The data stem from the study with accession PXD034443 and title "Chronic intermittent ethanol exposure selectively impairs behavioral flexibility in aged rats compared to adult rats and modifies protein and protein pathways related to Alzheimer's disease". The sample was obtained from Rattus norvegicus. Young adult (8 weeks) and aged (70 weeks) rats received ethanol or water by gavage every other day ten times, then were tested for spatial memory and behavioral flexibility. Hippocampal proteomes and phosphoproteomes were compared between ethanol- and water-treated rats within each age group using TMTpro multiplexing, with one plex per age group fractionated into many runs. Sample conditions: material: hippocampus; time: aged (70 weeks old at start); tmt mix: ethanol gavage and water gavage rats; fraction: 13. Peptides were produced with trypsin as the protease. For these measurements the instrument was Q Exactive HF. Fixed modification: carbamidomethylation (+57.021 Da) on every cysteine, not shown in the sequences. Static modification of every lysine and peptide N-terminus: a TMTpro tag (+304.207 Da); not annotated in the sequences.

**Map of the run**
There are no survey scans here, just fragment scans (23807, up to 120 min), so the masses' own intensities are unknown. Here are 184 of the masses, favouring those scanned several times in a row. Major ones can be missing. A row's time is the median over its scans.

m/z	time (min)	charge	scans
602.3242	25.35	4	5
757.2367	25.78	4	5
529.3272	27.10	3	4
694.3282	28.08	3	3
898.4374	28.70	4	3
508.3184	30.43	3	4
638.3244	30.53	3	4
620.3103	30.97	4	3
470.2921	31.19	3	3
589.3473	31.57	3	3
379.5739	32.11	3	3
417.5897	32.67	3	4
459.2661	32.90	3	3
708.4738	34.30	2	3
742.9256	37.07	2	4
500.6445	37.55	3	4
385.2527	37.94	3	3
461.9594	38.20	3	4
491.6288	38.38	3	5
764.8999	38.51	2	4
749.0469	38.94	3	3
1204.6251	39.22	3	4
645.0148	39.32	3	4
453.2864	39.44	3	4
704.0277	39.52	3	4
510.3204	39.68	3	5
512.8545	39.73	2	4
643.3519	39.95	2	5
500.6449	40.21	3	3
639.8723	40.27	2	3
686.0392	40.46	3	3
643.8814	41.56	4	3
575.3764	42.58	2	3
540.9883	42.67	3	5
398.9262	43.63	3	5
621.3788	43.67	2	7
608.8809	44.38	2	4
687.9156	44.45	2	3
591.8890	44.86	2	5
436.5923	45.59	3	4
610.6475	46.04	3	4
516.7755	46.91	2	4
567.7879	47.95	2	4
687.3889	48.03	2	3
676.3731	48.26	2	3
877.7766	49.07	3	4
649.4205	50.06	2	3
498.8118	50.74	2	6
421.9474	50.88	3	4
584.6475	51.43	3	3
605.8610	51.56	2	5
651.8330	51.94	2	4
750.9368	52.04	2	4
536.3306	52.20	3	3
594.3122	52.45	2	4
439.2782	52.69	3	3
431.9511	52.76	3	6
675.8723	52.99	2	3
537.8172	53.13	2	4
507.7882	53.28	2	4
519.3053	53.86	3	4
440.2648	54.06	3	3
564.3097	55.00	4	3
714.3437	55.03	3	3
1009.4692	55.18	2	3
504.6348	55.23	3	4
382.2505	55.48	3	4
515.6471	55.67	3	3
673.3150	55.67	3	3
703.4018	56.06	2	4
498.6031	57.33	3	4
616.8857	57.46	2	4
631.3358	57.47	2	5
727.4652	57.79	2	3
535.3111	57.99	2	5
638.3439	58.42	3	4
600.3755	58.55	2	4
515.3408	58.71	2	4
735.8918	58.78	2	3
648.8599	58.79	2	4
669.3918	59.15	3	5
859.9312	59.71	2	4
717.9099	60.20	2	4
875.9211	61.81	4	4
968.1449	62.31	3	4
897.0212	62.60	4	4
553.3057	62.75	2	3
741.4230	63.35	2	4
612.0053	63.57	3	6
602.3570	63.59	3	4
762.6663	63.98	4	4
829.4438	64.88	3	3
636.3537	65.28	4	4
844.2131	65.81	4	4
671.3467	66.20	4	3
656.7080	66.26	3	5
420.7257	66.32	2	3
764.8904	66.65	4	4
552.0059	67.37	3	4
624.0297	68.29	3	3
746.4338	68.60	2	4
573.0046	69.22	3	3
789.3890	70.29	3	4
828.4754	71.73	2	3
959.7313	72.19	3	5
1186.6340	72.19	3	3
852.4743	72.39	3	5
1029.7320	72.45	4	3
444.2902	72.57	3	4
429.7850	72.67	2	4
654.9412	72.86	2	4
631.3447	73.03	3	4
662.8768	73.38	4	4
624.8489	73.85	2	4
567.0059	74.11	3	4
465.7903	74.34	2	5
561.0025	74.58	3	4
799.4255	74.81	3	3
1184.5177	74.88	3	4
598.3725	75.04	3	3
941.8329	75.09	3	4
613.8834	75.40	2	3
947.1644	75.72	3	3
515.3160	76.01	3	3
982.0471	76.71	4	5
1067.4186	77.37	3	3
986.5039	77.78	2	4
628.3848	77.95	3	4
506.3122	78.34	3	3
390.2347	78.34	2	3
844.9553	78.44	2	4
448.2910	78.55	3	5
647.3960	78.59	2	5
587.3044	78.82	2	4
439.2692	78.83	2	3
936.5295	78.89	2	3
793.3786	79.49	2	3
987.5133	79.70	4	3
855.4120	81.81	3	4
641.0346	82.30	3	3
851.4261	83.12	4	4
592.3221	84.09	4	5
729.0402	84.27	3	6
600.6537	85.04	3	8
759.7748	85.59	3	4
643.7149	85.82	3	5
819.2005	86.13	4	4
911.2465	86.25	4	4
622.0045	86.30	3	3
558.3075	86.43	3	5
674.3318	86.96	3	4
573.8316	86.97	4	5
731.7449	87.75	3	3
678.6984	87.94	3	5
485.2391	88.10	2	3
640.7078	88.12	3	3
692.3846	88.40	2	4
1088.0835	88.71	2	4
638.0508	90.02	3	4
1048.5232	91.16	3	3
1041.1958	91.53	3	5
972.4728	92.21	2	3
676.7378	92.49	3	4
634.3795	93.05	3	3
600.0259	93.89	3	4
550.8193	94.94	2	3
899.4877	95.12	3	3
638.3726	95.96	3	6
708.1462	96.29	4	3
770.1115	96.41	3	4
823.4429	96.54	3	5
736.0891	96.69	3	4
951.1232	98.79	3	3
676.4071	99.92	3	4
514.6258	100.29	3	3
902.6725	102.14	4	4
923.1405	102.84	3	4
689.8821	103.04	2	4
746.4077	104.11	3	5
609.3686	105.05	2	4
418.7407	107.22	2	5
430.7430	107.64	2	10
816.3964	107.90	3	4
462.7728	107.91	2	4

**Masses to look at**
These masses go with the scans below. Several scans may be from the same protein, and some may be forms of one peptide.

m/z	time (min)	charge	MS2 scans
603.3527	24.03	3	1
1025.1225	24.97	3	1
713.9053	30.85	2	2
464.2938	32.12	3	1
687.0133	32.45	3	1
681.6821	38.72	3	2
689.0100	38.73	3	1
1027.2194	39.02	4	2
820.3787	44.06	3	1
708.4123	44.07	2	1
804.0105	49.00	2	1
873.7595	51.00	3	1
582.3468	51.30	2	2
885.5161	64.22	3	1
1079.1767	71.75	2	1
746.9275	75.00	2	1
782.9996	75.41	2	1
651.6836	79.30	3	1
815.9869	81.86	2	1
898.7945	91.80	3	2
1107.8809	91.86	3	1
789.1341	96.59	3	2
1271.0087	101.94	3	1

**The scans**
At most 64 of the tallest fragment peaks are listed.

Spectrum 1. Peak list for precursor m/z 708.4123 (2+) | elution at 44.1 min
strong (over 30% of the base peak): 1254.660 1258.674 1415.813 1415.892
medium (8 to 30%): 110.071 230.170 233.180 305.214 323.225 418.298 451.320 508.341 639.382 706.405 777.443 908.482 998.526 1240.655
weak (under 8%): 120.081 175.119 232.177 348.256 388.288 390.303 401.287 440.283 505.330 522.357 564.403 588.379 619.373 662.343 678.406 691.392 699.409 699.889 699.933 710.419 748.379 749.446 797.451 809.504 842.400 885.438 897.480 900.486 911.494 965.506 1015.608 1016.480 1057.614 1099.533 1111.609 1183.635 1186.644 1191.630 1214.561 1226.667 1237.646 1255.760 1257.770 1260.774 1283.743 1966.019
Suggested sequence: LSNSAMGK (firm, 99%)
Protein: ATP-binding cassette subfamily C member 4 (Abcc4, F1M3J4)
Assignments: p 1415.813, y1 451.320, y7 998.526, b5 777.443, cleaved tag 305.214, b1 418.298, y2 508.341, b6 908.482, y3 639.382, b4 706.405, a1 390.303, y4 710.419, y5 797.451, b3 619.373, b2 505.330, y6 911.494, b7 965.506, p-H2O 2+ 699.409, a5 749.446, a4 678.406

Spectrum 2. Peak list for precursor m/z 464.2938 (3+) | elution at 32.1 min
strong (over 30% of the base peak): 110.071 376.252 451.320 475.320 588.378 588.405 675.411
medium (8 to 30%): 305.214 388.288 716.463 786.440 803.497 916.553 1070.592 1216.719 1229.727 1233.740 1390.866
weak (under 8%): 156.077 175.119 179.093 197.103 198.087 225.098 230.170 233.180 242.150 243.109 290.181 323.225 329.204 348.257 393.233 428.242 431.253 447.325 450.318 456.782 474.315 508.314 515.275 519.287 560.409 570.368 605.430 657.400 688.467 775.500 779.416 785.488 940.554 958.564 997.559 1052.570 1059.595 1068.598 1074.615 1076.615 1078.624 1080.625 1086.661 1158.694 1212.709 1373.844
Suggested sequence: AVLQSHK (firm, 99%)
Protein: Tudor domain-containing protein 7 (Tdrd7, Q9R1R4)
Assignments: b2 475.320, y1 451.320, Imm-H 110.071, b3 588.405, y2 588.378, y3 675.411, b1 376.252, b4 716.463, cleaved tag 305.214, b5 803.497, p 1390.866, y4-NH3 786.440, y5 916.553, b5-H2O 785.488, int(SH) 225.098, a2 447.325, y3-H2O 657.400, a1 348.257, a3 560.409, int(SH-CO) 197.103, y2-H2O 570.368, a4 688.467, a5 775.500, y4-H2O 2+ 393.233, int(LQ) 242.150, y3-H2O 2+ 329.204, y6 2+ 508.314, b6 940.554

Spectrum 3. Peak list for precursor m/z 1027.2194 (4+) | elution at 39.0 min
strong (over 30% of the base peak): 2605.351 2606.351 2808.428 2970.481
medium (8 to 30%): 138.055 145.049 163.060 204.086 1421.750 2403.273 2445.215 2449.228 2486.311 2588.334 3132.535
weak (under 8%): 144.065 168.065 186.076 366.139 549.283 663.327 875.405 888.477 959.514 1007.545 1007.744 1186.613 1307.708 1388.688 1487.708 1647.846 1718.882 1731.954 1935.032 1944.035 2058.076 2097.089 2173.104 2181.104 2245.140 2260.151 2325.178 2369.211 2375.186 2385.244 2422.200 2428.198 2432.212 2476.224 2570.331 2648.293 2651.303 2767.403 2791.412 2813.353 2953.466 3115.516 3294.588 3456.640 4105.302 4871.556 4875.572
Suggested sequence: EDNPDKNPEAPLN[+1702.5813]VSR (good, 90%)
Protein: Semaphorin-7A (Sema7a, A6J4Y5)
Assignments: Y1 2606.351, HexNAc fragment 138.055, HexNAc 204.086, b7 1421.750, Y0 2403.273, HexNAc-2H2O 168.065, b10 1718.882, b9 1647.846, b5 875.405, b2 549.283, HexNAc-H2O 186.076, b6 1307.708, HexHexNAc 366.139, b3 663.327, HexNAc fragment 144.065

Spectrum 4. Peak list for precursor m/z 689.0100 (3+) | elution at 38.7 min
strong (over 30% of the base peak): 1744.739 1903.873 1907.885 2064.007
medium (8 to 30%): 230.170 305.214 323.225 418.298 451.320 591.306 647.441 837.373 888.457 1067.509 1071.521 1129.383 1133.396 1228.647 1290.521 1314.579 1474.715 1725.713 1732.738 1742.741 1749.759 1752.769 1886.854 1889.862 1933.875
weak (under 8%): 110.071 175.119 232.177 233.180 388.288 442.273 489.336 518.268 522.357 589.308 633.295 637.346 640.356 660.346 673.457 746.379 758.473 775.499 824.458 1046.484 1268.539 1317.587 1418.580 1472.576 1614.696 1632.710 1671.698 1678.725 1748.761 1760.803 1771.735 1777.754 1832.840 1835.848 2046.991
Suggested sequence: GNDMDSTQDQPVK and a sodium ion in place of a proton (+21.982 Da), position not fixed by the fragments (tentative, 40%)
Protein: Glycylpeptide N-tetradecanoyltransferase 1 (Nmt1, Q8K1Q0), if the peptide is right
Assignments: b9 1290.521, y8 1228.647, y1 451.320, b5 837.373, y3 647.441, b3 591.306, y10 1474.715, cleaved tag 305.214, b10 1418.580, y4-NH3 758.473, y4 775.499, b12 1614.696

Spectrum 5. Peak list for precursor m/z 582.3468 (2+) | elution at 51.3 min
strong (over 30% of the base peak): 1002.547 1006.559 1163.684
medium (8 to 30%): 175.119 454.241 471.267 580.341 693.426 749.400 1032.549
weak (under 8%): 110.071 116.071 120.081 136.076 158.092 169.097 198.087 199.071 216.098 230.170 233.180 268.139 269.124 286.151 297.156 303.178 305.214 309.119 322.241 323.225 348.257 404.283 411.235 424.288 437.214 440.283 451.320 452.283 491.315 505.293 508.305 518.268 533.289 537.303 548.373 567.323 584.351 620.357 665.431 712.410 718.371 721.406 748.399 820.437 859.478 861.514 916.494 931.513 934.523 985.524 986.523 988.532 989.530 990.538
Suggested sequence: FQIPAQR (firm, 99%)
Protein: Phytanoyl-CoA hydroxylase-interacting protein (Phyhip, Q568Z9)
Assignments: p 1163.684, b2 580.341, b3 693.426, y1 175.119, y4-NH3 454.241, y4 471.267, cleaved tag 305.214, y6 712.410, b1 452.283, y2-NH3 286.151, a3 665.431, int(PAQ) 297.156, y5 584.351, b5 861.514, Imm-F 120.081, y1-NH3 158.092, a1 424.288, y2 303.178, y5-NH3 567.323

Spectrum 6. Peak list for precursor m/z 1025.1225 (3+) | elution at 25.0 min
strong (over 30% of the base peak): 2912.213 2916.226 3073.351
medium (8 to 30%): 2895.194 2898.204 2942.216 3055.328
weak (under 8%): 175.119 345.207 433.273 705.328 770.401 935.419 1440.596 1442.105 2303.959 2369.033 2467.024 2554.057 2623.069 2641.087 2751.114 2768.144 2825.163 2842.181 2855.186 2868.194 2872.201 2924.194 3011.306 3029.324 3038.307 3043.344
Suggested sequence: QSSYGQQSYNNQGQQNTESSGGQGGR with a sodium ion in place of a proton (+21.982 Da); the site is not settled (tentative, 40%)
Protein: TATA-box binding protein associated factor 15 (Taf15, B2RYG5), if the peptide is right
Assignments: p 3073.351, y25 2641.087, y8 705.328, y22 2303.959, y24 2554.057, b1 433.273, y23 2467.024, y1 175.119, y25-H2O 2623.069, b18 2369.033, b4 770.401

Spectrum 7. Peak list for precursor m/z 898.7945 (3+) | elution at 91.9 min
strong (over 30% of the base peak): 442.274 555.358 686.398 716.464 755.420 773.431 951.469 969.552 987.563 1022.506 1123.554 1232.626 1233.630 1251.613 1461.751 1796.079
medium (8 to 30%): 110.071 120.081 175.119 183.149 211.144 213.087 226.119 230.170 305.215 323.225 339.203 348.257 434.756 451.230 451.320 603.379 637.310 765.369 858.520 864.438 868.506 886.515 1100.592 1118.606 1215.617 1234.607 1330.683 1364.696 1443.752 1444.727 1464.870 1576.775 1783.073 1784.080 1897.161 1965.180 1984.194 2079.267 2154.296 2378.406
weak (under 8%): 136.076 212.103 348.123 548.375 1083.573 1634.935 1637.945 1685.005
Suggested sequence: HLMSLTMDPLQTASVQWFER (firm, 99%)
Protein: Adenylosuccinate lyase (Adsl, A6HSY1)
Assignments: y9 1123.554, b6-H2O 969.552, b8 1233.630, y12 1461.751, y10 1251.613, b4 773.431, y8 1022.506, y7 951.469, b4-H2O 755.420, b2 555.358, b3 686.398, b1 442.274, b6 987.563, b5 886.515, y5 765.369, int(PL-CO) 183.149, y6 864.438, Imm-F 120.081, b8-H2O 1215.617, Imm-H 110.071, y1 175.119, y11 1364.696, y4 637.310, int(PLQ) 339.203, int(PL) 211.144, b9 1330.683, a5 858.520, y13 1576.775, cleaved tag 305.215, b5-H2O 2+ 434.756, b7 1118.606, b5-H2O 868.506, y3 451.230, y3 2+ 226.119, b7-H2O 1100.592, y12-NH3 1444.727, int(DP) 213.087, int(TMD) 348.123

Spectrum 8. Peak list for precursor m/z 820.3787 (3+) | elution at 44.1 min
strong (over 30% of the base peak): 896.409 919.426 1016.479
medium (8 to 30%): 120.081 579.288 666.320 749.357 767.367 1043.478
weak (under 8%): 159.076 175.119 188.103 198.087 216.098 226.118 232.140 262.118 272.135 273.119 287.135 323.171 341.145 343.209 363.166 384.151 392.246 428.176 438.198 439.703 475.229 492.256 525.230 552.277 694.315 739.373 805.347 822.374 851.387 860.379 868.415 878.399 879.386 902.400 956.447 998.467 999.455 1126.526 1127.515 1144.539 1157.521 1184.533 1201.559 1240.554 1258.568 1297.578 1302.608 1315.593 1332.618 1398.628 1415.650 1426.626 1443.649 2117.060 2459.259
Suggested sequence: SCNTEFNTGQPPQDSPYGR (firm, 99%)
Protein: Phytanoyl-CoA hydroxylase-interacting protein (Phyhip, Q568Z9)
Assignments: y9 1016.479, b5 896.409, y8 919.426, y5 579.288, b6 1043.478, Imm-F 120.081, b4 767.367, b4-H2O 749.357, b3 666.320, y6 694.315, y11 1201.559, y4 492.256, b7 1157.521, y7 822.374, y9-NH3 999.455, int(NT) 216.098, a5 868.415, b8 1258.568, b9 1315.593, b2 552.277, b10 1443.649, b5-NH3 879.386, int(PPQD) 438.198, a10 1415.650, b1 392.246, y8-NH3 902.400, b8-H2O 1240.554, y10-NH3 1127.515, int(FN) 262.118, a4 739.373, y9-H2O 998.467, y12 1302.608, int(PPQDS) 525.230, y1 175.119, y7-NH3 805.347, y10 1144.539, y2 232.140, b5-H2O 878.399, int(TG) 159.076, y13-H2O 1398.628, int(QP) 226.118, b10-NH3 1426.626, y11-NH3 1184.533, int(NT-H2O) 198.087, int(TGQ) 287.135, int(PQD) 341.145, int(QPP) 323.171, y10-H2O 1126.526, int(FNT) 363.166, int(NT-CO) 188.103, y4-NH3 475.229, int(NTG) 273.119, b9-H2O 1297.578, int(PQDS) 428.176

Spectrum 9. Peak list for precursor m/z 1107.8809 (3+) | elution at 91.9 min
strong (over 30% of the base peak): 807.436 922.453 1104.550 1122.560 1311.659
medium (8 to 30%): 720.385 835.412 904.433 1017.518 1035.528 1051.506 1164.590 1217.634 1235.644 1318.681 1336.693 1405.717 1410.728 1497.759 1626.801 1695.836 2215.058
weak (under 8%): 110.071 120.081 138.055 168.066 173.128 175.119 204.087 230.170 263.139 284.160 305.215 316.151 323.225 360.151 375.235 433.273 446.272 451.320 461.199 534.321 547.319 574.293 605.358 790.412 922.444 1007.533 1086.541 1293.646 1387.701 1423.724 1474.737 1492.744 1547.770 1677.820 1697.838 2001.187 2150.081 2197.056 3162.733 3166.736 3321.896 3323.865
Suggested sequence: QTADDSLSLTSSNAESVFIEDPYTASLR (firm, 99%)
Protein: Rho/Rac guanine nucleotide exchange factor 18 (Arhgef18, A0A8I5ZLL3)
Assignments: y7 807.436, y11 1311.659, b8-H2O 1104.550, b8 1122.560, b7 1035.528, b14 1695.836, b10 1336.693, y9 1051.506, b9-H2O 1217.634, y10 1164.590, b9 1235.644, b5 835.412, y13 1497.759, b6-H2O 904.433, b7-H2O 1017.518, b10-H2O 1318.681, y14 1626.801, y12 1410.728, b4 720.385, b11-H2O 1405.717, b6 922.444, y1 175.119, b1 433.273, y3 375.235, b3 605.358, y4 446.272, y15 1697.838, Imm-F 120.081, a7 1007.533, int(SSNA) 360.151, b14-H2O 1677.820, b11 1423.724, y5 547.319, b2 534.321, y7-NH3 790.412, cleaved tag 305.215, y11-H2O 1293.646, int(DSL) 316.151, b12-H2O 1492.744

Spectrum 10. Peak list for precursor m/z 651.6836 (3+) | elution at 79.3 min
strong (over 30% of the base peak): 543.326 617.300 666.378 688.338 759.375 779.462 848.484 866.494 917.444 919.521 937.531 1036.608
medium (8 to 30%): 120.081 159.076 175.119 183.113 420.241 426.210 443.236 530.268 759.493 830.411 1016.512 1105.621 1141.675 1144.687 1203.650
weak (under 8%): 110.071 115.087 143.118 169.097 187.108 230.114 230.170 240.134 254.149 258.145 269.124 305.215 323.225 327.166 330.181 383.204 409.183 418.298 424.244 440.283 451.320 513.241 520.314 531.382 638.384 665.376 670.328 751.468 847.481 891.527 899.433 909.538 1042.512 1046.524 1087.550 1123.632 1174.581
Suggested sequence: DVFLSAVSAAASSPGNR (firm, 99%)
Protein: Tudor domain-containing protein 7 (Tdrd7, Q9R1R4)
Assignments: b5-H2O 848.484, b3 666.378, y10 917.444, b4 779.462, y8 759.375, y7 688.338, b7 1036.608, b5 866.494, b6-H2O 919.521, y6 617.300, b6 937.531, y9 830.411, Imm-F 120.081, y4 443.236, y5 530.268, y4-NH3 426.210, y11 1016.512, y1 175.119, b8-H2O 1105.621, b1 420.241, int(SA) 159.076, int(SAV-H2O) 240.134, b8 1123.632, int(SAA) 230.114, y10-H2O 899.433, int(VS-H2O) 169.097, a3 638.384, y13 1174.581, a4 751.468, cleaved tag 305.215, int(VS) 187.108, int(SAV) 258.145, y12 1087.550, a6 909.538, int(PGN) 269.124, y7-H2O 670.328, y5-NH3 513.241

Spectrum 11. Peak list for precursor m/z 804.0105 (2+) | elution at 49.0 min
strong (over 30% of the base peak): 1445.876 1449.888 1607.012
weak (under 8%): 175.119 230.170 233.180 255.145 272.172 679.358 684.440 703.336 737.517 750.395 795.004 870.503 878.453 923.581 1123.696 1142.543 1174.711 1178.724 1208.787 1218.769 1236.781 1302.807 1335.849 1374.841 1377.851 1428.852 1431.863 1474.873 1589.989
Suggested sequence: KGELSIVPR (good, 90%)
Protein: Lysine--tRNA ligase (Kars1, Q5XIM7)
Assignments: p 1607.012, b7 1335.849, b6 1236.781, b5 1123.696, y6 684.440, y2 272.172, y8 870.503, y2-NH3 255.145, b1 737.517, p-H2O 2+ 795.004, b3 923.581, a6 1208.787, y1 175.119, b6-H2O 1218.769

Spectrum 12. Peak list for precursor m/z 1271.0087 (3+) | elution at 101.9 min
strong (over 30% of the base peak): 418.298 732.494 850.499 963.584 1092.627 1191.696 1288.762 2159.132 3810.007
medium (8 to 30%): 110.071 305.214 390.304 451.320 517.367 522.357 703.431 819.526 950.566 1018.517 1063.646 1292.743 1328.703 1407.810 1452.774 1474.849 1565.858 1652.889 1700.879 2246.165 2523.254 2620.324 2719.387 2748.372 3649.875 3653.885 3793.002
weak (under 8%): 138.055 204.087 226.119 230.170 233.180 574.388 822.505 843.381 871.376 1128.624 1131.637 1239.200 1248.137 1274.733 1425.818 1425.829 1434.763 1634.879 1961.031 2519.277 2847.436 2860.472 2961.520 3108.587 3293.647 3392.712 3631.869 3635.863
Suggested sequence: LVGEFLEVTCISPTFICDHPQIMSPLAK (firm, 99%)
Protein: Lysine--tRNA ligase (Kars1, Q5XIM7)
Assignments: y9 1288.762, b7 1092.627, b8 1191.696, y4 732.494, b5 850.499, b6 963.584, b1 418.298, y16 2159.132, y5 819.526, y1 451.320, b2 517.367, y17 2246.165, y6 950.566, b4 703.431, b9 1292.743, b12 1652.889, y12 1700.879, b20 2620.324, y7 1063.646, y2 522.357, b11 1565.858, b19 2523.254, Imm-H 110.071, y21 2719.387, cleaved tag 305.214, b21 2748.372, y10-H2O 1407.810, b10 1452.774, a1 390.304, y19 2519.277, y10 1425.818, b9-H2O 1274.733, b3 574.388, y14 1961.031, y24 3108.587, int(PQ) 226.119, b10-H2O 1434.763, y23 2961.520, b12-H2O 1634.879, a5 822.505

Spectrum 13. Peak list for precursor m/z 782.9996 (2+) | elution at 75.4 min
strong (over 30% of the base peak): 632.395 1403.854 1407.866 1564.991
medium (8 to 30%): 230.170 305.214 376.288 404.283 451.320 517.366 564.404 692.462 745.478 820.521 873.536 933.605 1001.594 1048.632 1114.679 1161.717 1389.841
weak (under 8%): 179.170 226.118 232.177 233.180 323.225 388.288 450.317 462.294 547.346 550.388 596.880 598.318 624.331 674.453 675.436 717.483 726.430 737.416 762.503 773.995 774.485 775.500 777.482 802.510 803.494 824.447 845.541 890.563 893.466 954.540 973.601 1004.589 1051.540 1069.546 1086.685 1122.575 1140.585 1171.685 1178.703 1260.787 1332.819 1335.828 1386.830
Suggested sequence: VLDLQQIK (firm, 99%)
Protein: 26S proteasome non-ATPase regulatory subunit 13 (Psmd13, B0BN93)
Assignments: p 1564.991, b3 632.395, y1 451.320, b6 1001.594, b1 404.283, b5 873.536, y5 933.605, b7 1114.679, y2 564.404, b4 745.478, y7 1161.717, y3 692.462, y4 820.521, a1 376.288, b2 517.366, cleaved tag 305.214, y6 1048.632, p-NH3 2+ 774.485, y3-NH3 675.436, y4-NH3 803.494, a6 973.601, a5 845.541, p-H2O 2+ 773.995, a4 717.483, y3-H2O 674.453, a7 1086.685, y4-H2O 802.510

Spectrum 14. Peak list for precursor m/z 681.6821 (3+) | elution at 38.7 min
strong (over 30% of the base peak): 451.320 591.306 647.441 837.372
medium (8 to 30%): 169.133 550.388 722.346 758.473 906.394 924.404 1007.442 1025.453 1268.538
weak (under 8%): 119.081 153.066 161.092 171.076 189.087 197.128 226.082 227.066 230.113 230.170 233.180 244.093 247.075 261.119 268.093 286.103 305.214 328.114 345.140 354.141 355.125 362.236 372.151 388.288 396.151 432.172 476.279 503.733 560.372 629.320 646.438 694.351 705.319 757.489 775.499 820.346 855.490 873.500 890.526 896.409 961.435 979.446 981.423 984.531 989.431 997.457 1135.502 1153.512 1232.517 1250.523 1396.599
Suggested sequence: GNDMDSTQDQPVK (firm, 99%)
Protein: Glycylpeptide N-tetradecanoyltransferase 1 (Nmt1, Q8K1Q0)
Assignments: y3 647.441, b3 591.306, b5 837.372, y1 451.320, b4 722.346, b6 924.404, y2 550.388, b6-H2O 906.394, b7-H2O 1007.442, y4-NH3 758.473, b9 1268.538, b7 1025.453, int(PV-CO) 169.133, int(QD) 244.093, y4-H2O 757.489, y5 890.526, b2 476.279, int(TQ) 230.113, a7 997.457, int(TQD) 345.140, a6 896.409, cleaved tag 305.214, b8 1153.512, b10 1396.599, int(DM) 247.075, int(ST-H2O) 171.076, b5-NH3 820.346, y4 775.499, b1 362.236, int(PV) 197.128, a4 694.351, b9-H2O 1250.523, int(QDQ) 372.151, y5-NH3 873.500, int(ST) 189.087, b4-NH3 705.319, b8-H2O 1135.502, int(ST-CO) 161.092, int(DSTQ) 432.172

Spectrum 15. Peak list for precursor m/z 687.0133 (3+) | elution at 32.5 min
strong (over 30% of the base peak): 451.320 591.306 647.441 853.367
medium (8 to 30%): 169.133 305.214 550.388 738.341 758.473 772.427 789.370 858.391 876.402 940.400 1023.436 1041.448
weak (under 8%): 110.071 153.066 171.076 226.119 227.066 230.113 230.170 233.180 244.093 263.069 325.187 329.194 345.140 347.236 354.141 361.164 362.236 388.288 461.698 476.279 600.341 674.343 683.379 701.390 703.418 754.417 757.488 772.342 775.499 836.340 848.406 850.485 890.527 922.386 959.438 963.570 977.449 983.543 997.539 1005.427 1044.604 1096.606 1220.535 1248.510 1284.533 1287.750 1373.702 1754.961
Against scan 14, this peptide measures about 15.99 Da heavier. Shared peaks include that scan's b1, b2, b3, y1, y2, y3, y4 and y5. Shifted by that mass: scan 14's b4 to 738.341, b5 to 853.367, b6 to 940.400, b7 to 1041.448, b9 to 1284.533.
Suggested sequence: GNDM[+15.9949]DSTQDQPVK (firm, 99%)
Protein: Glycylpeptide N-tetradecanoyltransferase 1 (Nmt1, Q8K1Q0)
Assignments: y3 647.441, y1 451.320, b5 853.367, b3 591.306, b5-CH4SO 789.370, y2 550.388, b4 738.341, b6 940.400, y4-NH3 758.473, b7-H2O 1023.436, b6-CH4SO 876.402, cleaved tag 305.214, b7 1041.448, b2 476.279, int(QD) 244.093, y5 890.527, y4-H2O 757.488, b9-CH4SO 1220.535, b9 1284.533, b4-CH4SO 674.343, int(TQ) 230.113, b5-NH3 836.340, b6-H2O 922.386, int(TQD) 345.140, int(QP) 226.119, b7-CH4SO 977.449, y4 775.499, b1 362.236, int(DM[+15.9949]) 263.069, int(QPV) 325.187

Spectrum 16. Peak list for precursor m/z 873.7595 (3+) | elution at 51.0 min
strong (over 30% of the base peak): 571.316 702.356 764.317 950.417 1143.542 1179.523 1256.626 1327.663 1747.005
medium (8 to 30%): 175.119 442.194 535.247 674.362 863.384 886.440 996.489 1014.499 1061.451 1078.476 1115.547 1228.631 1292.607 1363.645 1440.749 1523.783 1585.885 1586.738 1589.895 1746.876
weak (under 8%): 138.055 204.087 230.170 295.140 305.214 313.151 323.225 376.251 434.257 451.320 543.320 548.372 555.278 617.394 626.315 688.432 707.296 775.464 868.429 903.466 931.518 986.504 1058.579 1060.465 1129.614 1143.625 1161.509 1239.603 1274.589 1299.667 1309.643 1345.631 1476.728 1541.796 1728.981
Suggested sequence: EHMPSQELALTQSVGGDSSADR (firm, 99%)
Protein: mRNA m(6)A methyltransferase (Mettl3, Q4V8G6)
Assignments: b7 1143.542, b8 1256.626, b3 702.356, b9 1327.663, y12 1179.523, y8 764.317, y10 950.417, b2 571.316, y13 1292.607, y5 535.247, y11 1078.476, y14 1363.645, b6 1014.499, y9 863.384, a8 1228.631, y1 175.119, a7 1115.547, b6-H2O 996.489, b10 1440.749, y11-NH3 1061.451, b11-H2O 1523.783, int(PSQE) 442.194, a3 674.362, b5 886.440, y7 707.296, b1 434.257, a6 986.504, y15 1476.728, b9-H2O 1309.643, int(PSQEL) 555.278, y11-H2O 1060.465, a2 543.320, cleaved tag 305.214, int(PSQ) 313.151, y13-H2O 1274.589, y12-H2O 1161.509, int(PSQELA) 626.315, b5-H2O 868.429, y14-H2O 1345.631, b8-NH3 1239.603, a9 1299.667, int(PSQ-H2O) 295.140, b11 1541.796

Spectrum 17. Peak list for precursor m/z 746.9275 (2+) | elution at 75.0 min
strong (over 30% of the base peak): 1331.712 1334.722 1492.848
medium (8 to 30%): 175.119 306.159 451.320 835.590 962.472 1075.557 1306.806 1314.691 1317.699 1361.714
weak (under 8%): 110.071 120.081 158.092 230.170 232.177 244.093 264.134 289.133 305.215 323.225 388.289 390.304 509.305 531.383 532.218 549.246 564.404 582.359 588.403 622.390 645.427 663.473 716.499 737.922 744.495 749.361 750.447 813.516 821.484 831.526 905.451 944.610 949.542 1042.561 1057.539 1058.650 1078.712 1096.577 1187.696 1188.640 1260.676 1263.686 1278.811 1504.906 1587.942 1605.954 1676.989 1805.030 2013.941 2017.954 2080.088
Suggested sequence: ILGGVSLNEMR (firm, 99%)
Protein: Syntaxin-binding protein 1 (Stxbp1, P61765)
Assignments: p 1492.848, y10 1075.557, y9 962.472, y2 306.159, y1 175.119, cleaved tag 305.215, a1 390.304, b6 831.526, b9 1187.696, b2 531.383, b5 744.495, b4 645.427, y8 905.451, y6 749.361, b6-H2O 813.516, b8 1058.650, y4-NH3 532.218, b7 944.610, y2-NH3 289.133, y10-H2O 1057.539, p-H2O 2+ 737.922, y1-NH3 158.092, a5 716.499, y4 549.246, b3 588.403

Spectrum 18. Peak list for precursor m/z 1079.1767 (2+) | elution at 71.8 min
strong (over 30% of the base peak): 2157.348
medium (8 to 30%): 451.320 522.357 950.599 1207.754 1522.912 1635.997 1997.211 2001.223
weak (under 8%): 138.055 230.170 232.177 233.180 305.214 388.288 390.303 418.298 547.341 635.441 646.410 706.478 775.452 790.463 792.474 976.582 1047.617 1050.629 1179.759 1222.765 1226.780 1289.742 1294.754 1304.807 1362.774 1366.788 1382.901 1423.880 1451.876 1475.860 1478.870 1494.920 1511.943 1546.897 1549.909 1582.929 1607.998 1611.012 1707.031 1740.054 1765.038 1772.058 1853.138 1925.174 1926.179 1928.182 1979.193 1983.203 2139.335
Suggested sequence: IEVEKPFAIAK (firm, 99%)
Protein: Peptidyl-prolyl cis-trans isomerase B (Ppib, P24368)
Assignments: p 2157.348, y6 950.599, b5 1207.754, b8 1522.912, b9 1635.997, y2 522.357, y1 451.320, b7 1451.876, y7 1382.901, b4 775.452, b1 418.298, b10 1707.031, b2 547.341, y10 1740.054, cleaved tag 305.214, a5 1179.759, y8 1511.943, b3 646.410, y9 1611.012, y3 635.441, y4 706.478, y8-NH3 1494.920, a1 390.303, int(EVEK) 790.463, a9 1607.998, a7 1423.880, b6 1304.807

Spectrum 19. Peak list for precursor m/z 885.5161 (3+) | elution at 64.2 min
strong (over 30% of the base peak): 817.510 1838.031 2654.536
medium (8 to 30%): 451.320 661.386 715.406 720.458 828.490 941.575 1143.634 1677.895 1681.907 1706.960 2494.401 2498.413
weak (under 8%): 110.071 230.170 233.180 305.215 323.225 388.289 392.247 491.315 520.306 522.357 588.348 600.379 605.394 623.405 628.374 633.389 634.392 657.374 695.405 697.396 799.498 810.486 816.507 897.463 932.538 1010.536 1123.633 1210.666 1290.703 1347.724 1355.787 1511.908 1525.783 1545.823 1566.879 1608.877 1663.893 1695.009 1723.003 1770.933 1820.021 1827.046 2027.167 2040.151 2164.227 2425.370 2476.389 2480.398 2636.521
Suggested sequence: SVHSLISDFKDPPTAK (firm, 99%)
Protein: Syntaxin-binding protein 1 (Stxbp1, P61765)
Assignments: y5 817.510, b11 1838.031, p 2654.536, b8 1143.634, y4 720.458, b6 941.575, b5 828.490, b4 715.406, y1 451.320, b3 628.374, b10 1723.003, y8 1511.908, b2 491.315, b1 392.247, cleaved tag 305.215, y2 522.357, int(DFK) 695.405, y3 623.405, y5-H2O 799.498, y6 932.538, b11-H2O 1820.021, y15-NH3 2+ 1123.633, y3-H2O 605.394, y14 2164.227, b9 1290.703, y13 2027.167, y11 1827.046, a3 600.379, b5-H2O 810.486, Imm-H 110.071, a10 1695.009, b4-H2O 697.396

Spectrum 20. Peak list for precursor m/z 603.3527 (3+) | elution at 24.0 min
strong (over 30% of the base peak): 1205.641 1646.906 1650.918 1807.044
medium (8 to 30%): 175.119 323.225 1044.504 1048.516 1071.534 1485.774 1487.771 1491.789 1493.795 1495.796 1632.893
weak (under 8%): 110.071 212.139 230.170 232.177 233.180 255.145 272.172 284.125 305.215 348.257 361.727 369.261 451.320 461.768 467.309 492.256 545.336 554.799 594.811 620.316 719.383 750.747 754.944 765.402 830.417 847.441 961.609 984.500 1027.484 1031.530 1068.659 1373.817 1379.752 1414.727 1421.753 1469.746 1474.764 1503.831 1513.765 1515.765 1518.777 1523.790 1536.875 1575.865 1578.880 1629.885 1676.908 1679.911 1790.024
Suggested sequence: KSHQVQGYPR (good, 90%)
Protein: Pleckstrin homology domain containing A5 (Plekha5, E9PTG5)
Assignments: y1 175.119, y9 1071.534, b7 1373.817, y7 847.441, y2-NH3 255.145, y8 984.500, b4 2+ 545.336, b3 961.609, Imm-H 110.071, y6 719.383, b8 1536.875, y2 272.172, y5 620.316, cleaved tag 305.215, y4 492.256, y7-NH3 830.417, b1 2+ 369.261

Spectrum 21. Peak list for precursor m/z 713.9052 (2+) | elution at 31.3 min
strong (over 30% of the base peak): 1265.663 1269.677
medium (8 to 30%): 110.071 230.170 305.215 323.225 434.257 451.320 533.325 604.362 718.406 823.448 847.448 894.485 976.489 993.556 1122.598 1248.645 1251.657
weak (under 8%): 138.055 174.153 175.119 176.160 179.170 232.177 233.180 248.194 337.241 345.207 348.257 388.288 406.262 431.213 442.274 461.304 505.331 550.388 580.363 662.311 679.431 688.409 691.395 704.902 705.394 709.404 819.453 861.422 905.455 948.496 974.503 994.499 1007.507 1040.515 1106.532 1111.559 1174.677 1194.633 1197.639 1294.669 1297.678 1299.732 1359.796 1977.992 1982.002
Suggested sequence: EVANEEK (firm, 99%)
Protein: Rho/Rac guanine nucleotide exchange factor 18 (Arhgef18, A0A8I5ZLL3)
Assignments: b1 434.257, y1 451.320, y5 894.485, b6 976.489, b5 847.448, cleaved tag 305.215, b2 533.325, y4 823.448, y6 993.556, b3 604.362, b4 718.406, y2 580.363, y3 709.404, p-NH3 2+ 705.394, a1 406.262, a2 505.331, p-H2O 2+ 704.902, a5 819.453, a6 948.496, y3-H2O 691.395

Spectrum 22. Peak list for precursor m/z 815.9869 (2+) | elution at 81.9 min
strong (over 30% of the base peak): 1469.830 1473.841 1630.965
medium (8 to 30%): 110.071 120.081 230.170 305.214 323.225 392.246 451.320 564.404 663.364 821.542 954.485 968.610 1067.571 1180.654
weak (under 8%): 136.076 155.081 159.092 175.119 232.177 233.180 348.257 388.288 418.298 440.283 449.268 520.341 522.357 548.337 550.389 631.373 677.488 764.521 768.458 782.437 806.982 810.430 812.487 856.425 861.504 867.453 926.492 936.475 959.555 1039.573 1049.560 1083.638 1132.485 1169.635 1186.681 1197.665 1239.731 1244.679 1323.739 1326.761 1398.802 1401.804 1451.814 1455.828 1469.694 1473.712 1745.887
Suggested sequence: SGVDFGSLLK (firm, 99%)
Protein: ATP-binding cassette subfamily C member 4 (Abcc4, F1M3J4)
Assignments: p 1630.965, y1 451.320, b4 663.364, y6 968.610, b9 1180.654, b8 1067.571, b7 954.485, cleaved tag 305.214, y2 564.404, b1 392.246, y5 821.542, Imm-F 120.081, y7 1083.638, b5 810.430, b6 867.453, b3 548.337, b8-H2O 1049.560, y3 677.488, y9 1239.731, y4 764.521, p-H2O 2+ 806.982, b2 449.268, a3 520.341, b7-H2O 936.475, a8 1039.573, a5 782.437, a7 926.492

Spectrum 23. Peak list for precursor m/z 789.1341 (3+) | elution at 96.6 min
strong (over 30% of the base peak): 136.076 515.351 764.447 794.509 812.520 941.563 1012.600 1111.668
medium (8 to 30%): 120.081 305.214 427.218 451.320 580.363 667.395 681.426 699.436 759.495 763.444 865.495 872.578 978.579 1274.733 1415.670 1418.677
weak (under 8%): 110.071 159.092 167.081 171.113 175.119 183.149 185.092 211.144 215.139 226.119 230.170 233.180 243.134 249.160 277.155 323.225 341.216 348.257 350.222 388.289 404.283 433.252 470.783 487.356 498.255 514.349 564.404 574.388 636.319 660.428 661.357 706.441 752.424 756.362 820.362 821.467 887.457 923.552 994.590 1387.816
Suggested sequence: PLPSLEAVYLITPSEK (firm, 99%)
Protein: Syntaxin-binding protein 1 (Stxbp1, P61765)
Assignments: b7 1012.600, b6 941.563, y4 764.447, b2 515.351, b8 1111.668, b5 812.520, Imm-Y 136.076, b5-H2O 794.509, y1 451.320, y5 865.495, b4 699.436, int(PSLE) 427.218, y3 667.395, b4-H2O 681.426, b9 1274.733, cleaved tag 305.214, y6 978.579, y2 580.363, int(PSLEA) 498.255, int(IT) 215.139, int(YL-CO) 249.160, int(LE) 243.134, a2 487.356, int(LP-CO) 183.149, int(YL) 277.155, int(PS) 185.092, y5 2+ 433.252, b6-H2O 923.552, int(AV) 171.113, int(PS-H2O) 167.081, int(LP) 211.144, b10 1387.816, b7-H2O 994.590

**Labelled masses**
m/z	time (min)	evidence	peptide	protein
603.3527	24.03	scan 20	KSHQVQGYPR	Plekha5
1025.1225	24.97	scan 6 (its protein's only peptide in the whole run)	QSSYGQQSYNNQGQQNTESSGGQGGR + a sodium ion in place of a proton (+21.982 Da) (site open) (only a guess)	Taf15, if the peptide is right (rests on one peptide)
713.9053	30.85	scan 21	EVANEEK	Arhgef18
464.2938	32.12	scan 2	AVLQSHK	Tdrd7
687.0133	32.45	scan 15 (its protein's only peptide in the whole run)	GNDM[+15.9949]DSTQDQPVK	Nmt1 (rests on one peptide)
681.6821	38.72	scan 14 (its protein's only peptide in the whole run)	GNDMDSTQDQPVK	Nmt1 (rests on one peptide)
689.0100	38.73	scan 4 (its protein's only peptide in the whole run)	GNDMDSTQDQPVK plus a sodium ion in place of a proton (+21.982 Da), site not determined (only a guess)	Nmt1, if the peptide is right (rests on one peptide)
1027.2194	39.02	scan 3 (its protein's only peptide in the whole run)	EDNPDKNPEAPLN[+1702.5813]VSR	Sema7a (rests on one peptide)
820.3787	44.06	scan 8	SCNTEFNTGQPPQDSPYGR	Phyhip
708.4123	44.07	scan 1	LSNSAMGK	Abcc4
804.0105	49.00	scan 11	KGELSIVPR	Kars1
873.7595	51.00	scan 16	EHMPSQELALTQSVGGDSSADR	Mettl3
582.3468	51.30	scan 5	FQIPAQR	Phyhip
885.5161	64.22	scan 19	SVHSLISDFKDPPTAK	Stxbp1
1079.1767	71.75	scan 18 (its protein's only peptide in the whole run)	IEVEKPFAIAK	Ppib (rests on one peptide)
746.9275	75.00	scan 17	ILGGVSLNEMR	Stxbp1
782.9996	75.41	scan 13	VLDLQQIK	Psmd13
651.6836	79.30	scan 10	DVFLSAVSAAASSPGNR	Tdrd7
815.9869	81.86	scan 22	SGVDFGSLLK	Abcc4
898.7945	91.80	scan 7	HLMSLTMDPLQTASVQWFER	Adsl
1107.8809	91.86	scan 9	QTADDSLSLTSSNAESVFIEDPYTASLR	Arhgef18
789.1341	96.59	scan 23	PLPSLEAVYLITPSEK	Stxbp1
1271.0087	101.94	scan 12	LVGEFLEVTCISPTFICDHPQIMSPLAK	Kars1

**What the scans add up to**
- Scans 1 and 22: 2 peptides of ATP-binding cassette subfamily C member 4 (Abcc4, F1M3J4). These scans cover residues 181-188 and 623-632 of its 1325 residues.
- Scans 2 and 10: 2 peptides of Tudor domain-containing protein 7 (Tdrd7, Q9R1R4). These scans cover residues 13-19 and 862-878 of its 1113 residues.
- Scans 5 and 8: 2 peptides of Phytanoyl-CoA hydroxylase-interacting protein (Phyhip, Q568Z9). These scans cover residues 185-203 and 206-212 of its 330 residues.
- Scans 9 and 21: 2 peptides of Rho/Rac guanine nucleotide exchange factor 18 (Arhgef18, A0A8I5ZLL3). These scans cover residues 422-449 and 778-784 of its 1402 residues.
- Scans 11 and 12: 2 peptides of Lysine--tRNA ligase (Kars1, Q5XIM7). These scans cover residues 222-230 and 476-503 of its 626 residues.
- Scans 17, 19 and 23: 3 peptides of Syntaxin-binding protein 1 (Stxbp1, P61765). These scans cover residues 67-98 and 541-551 of its 594 residues.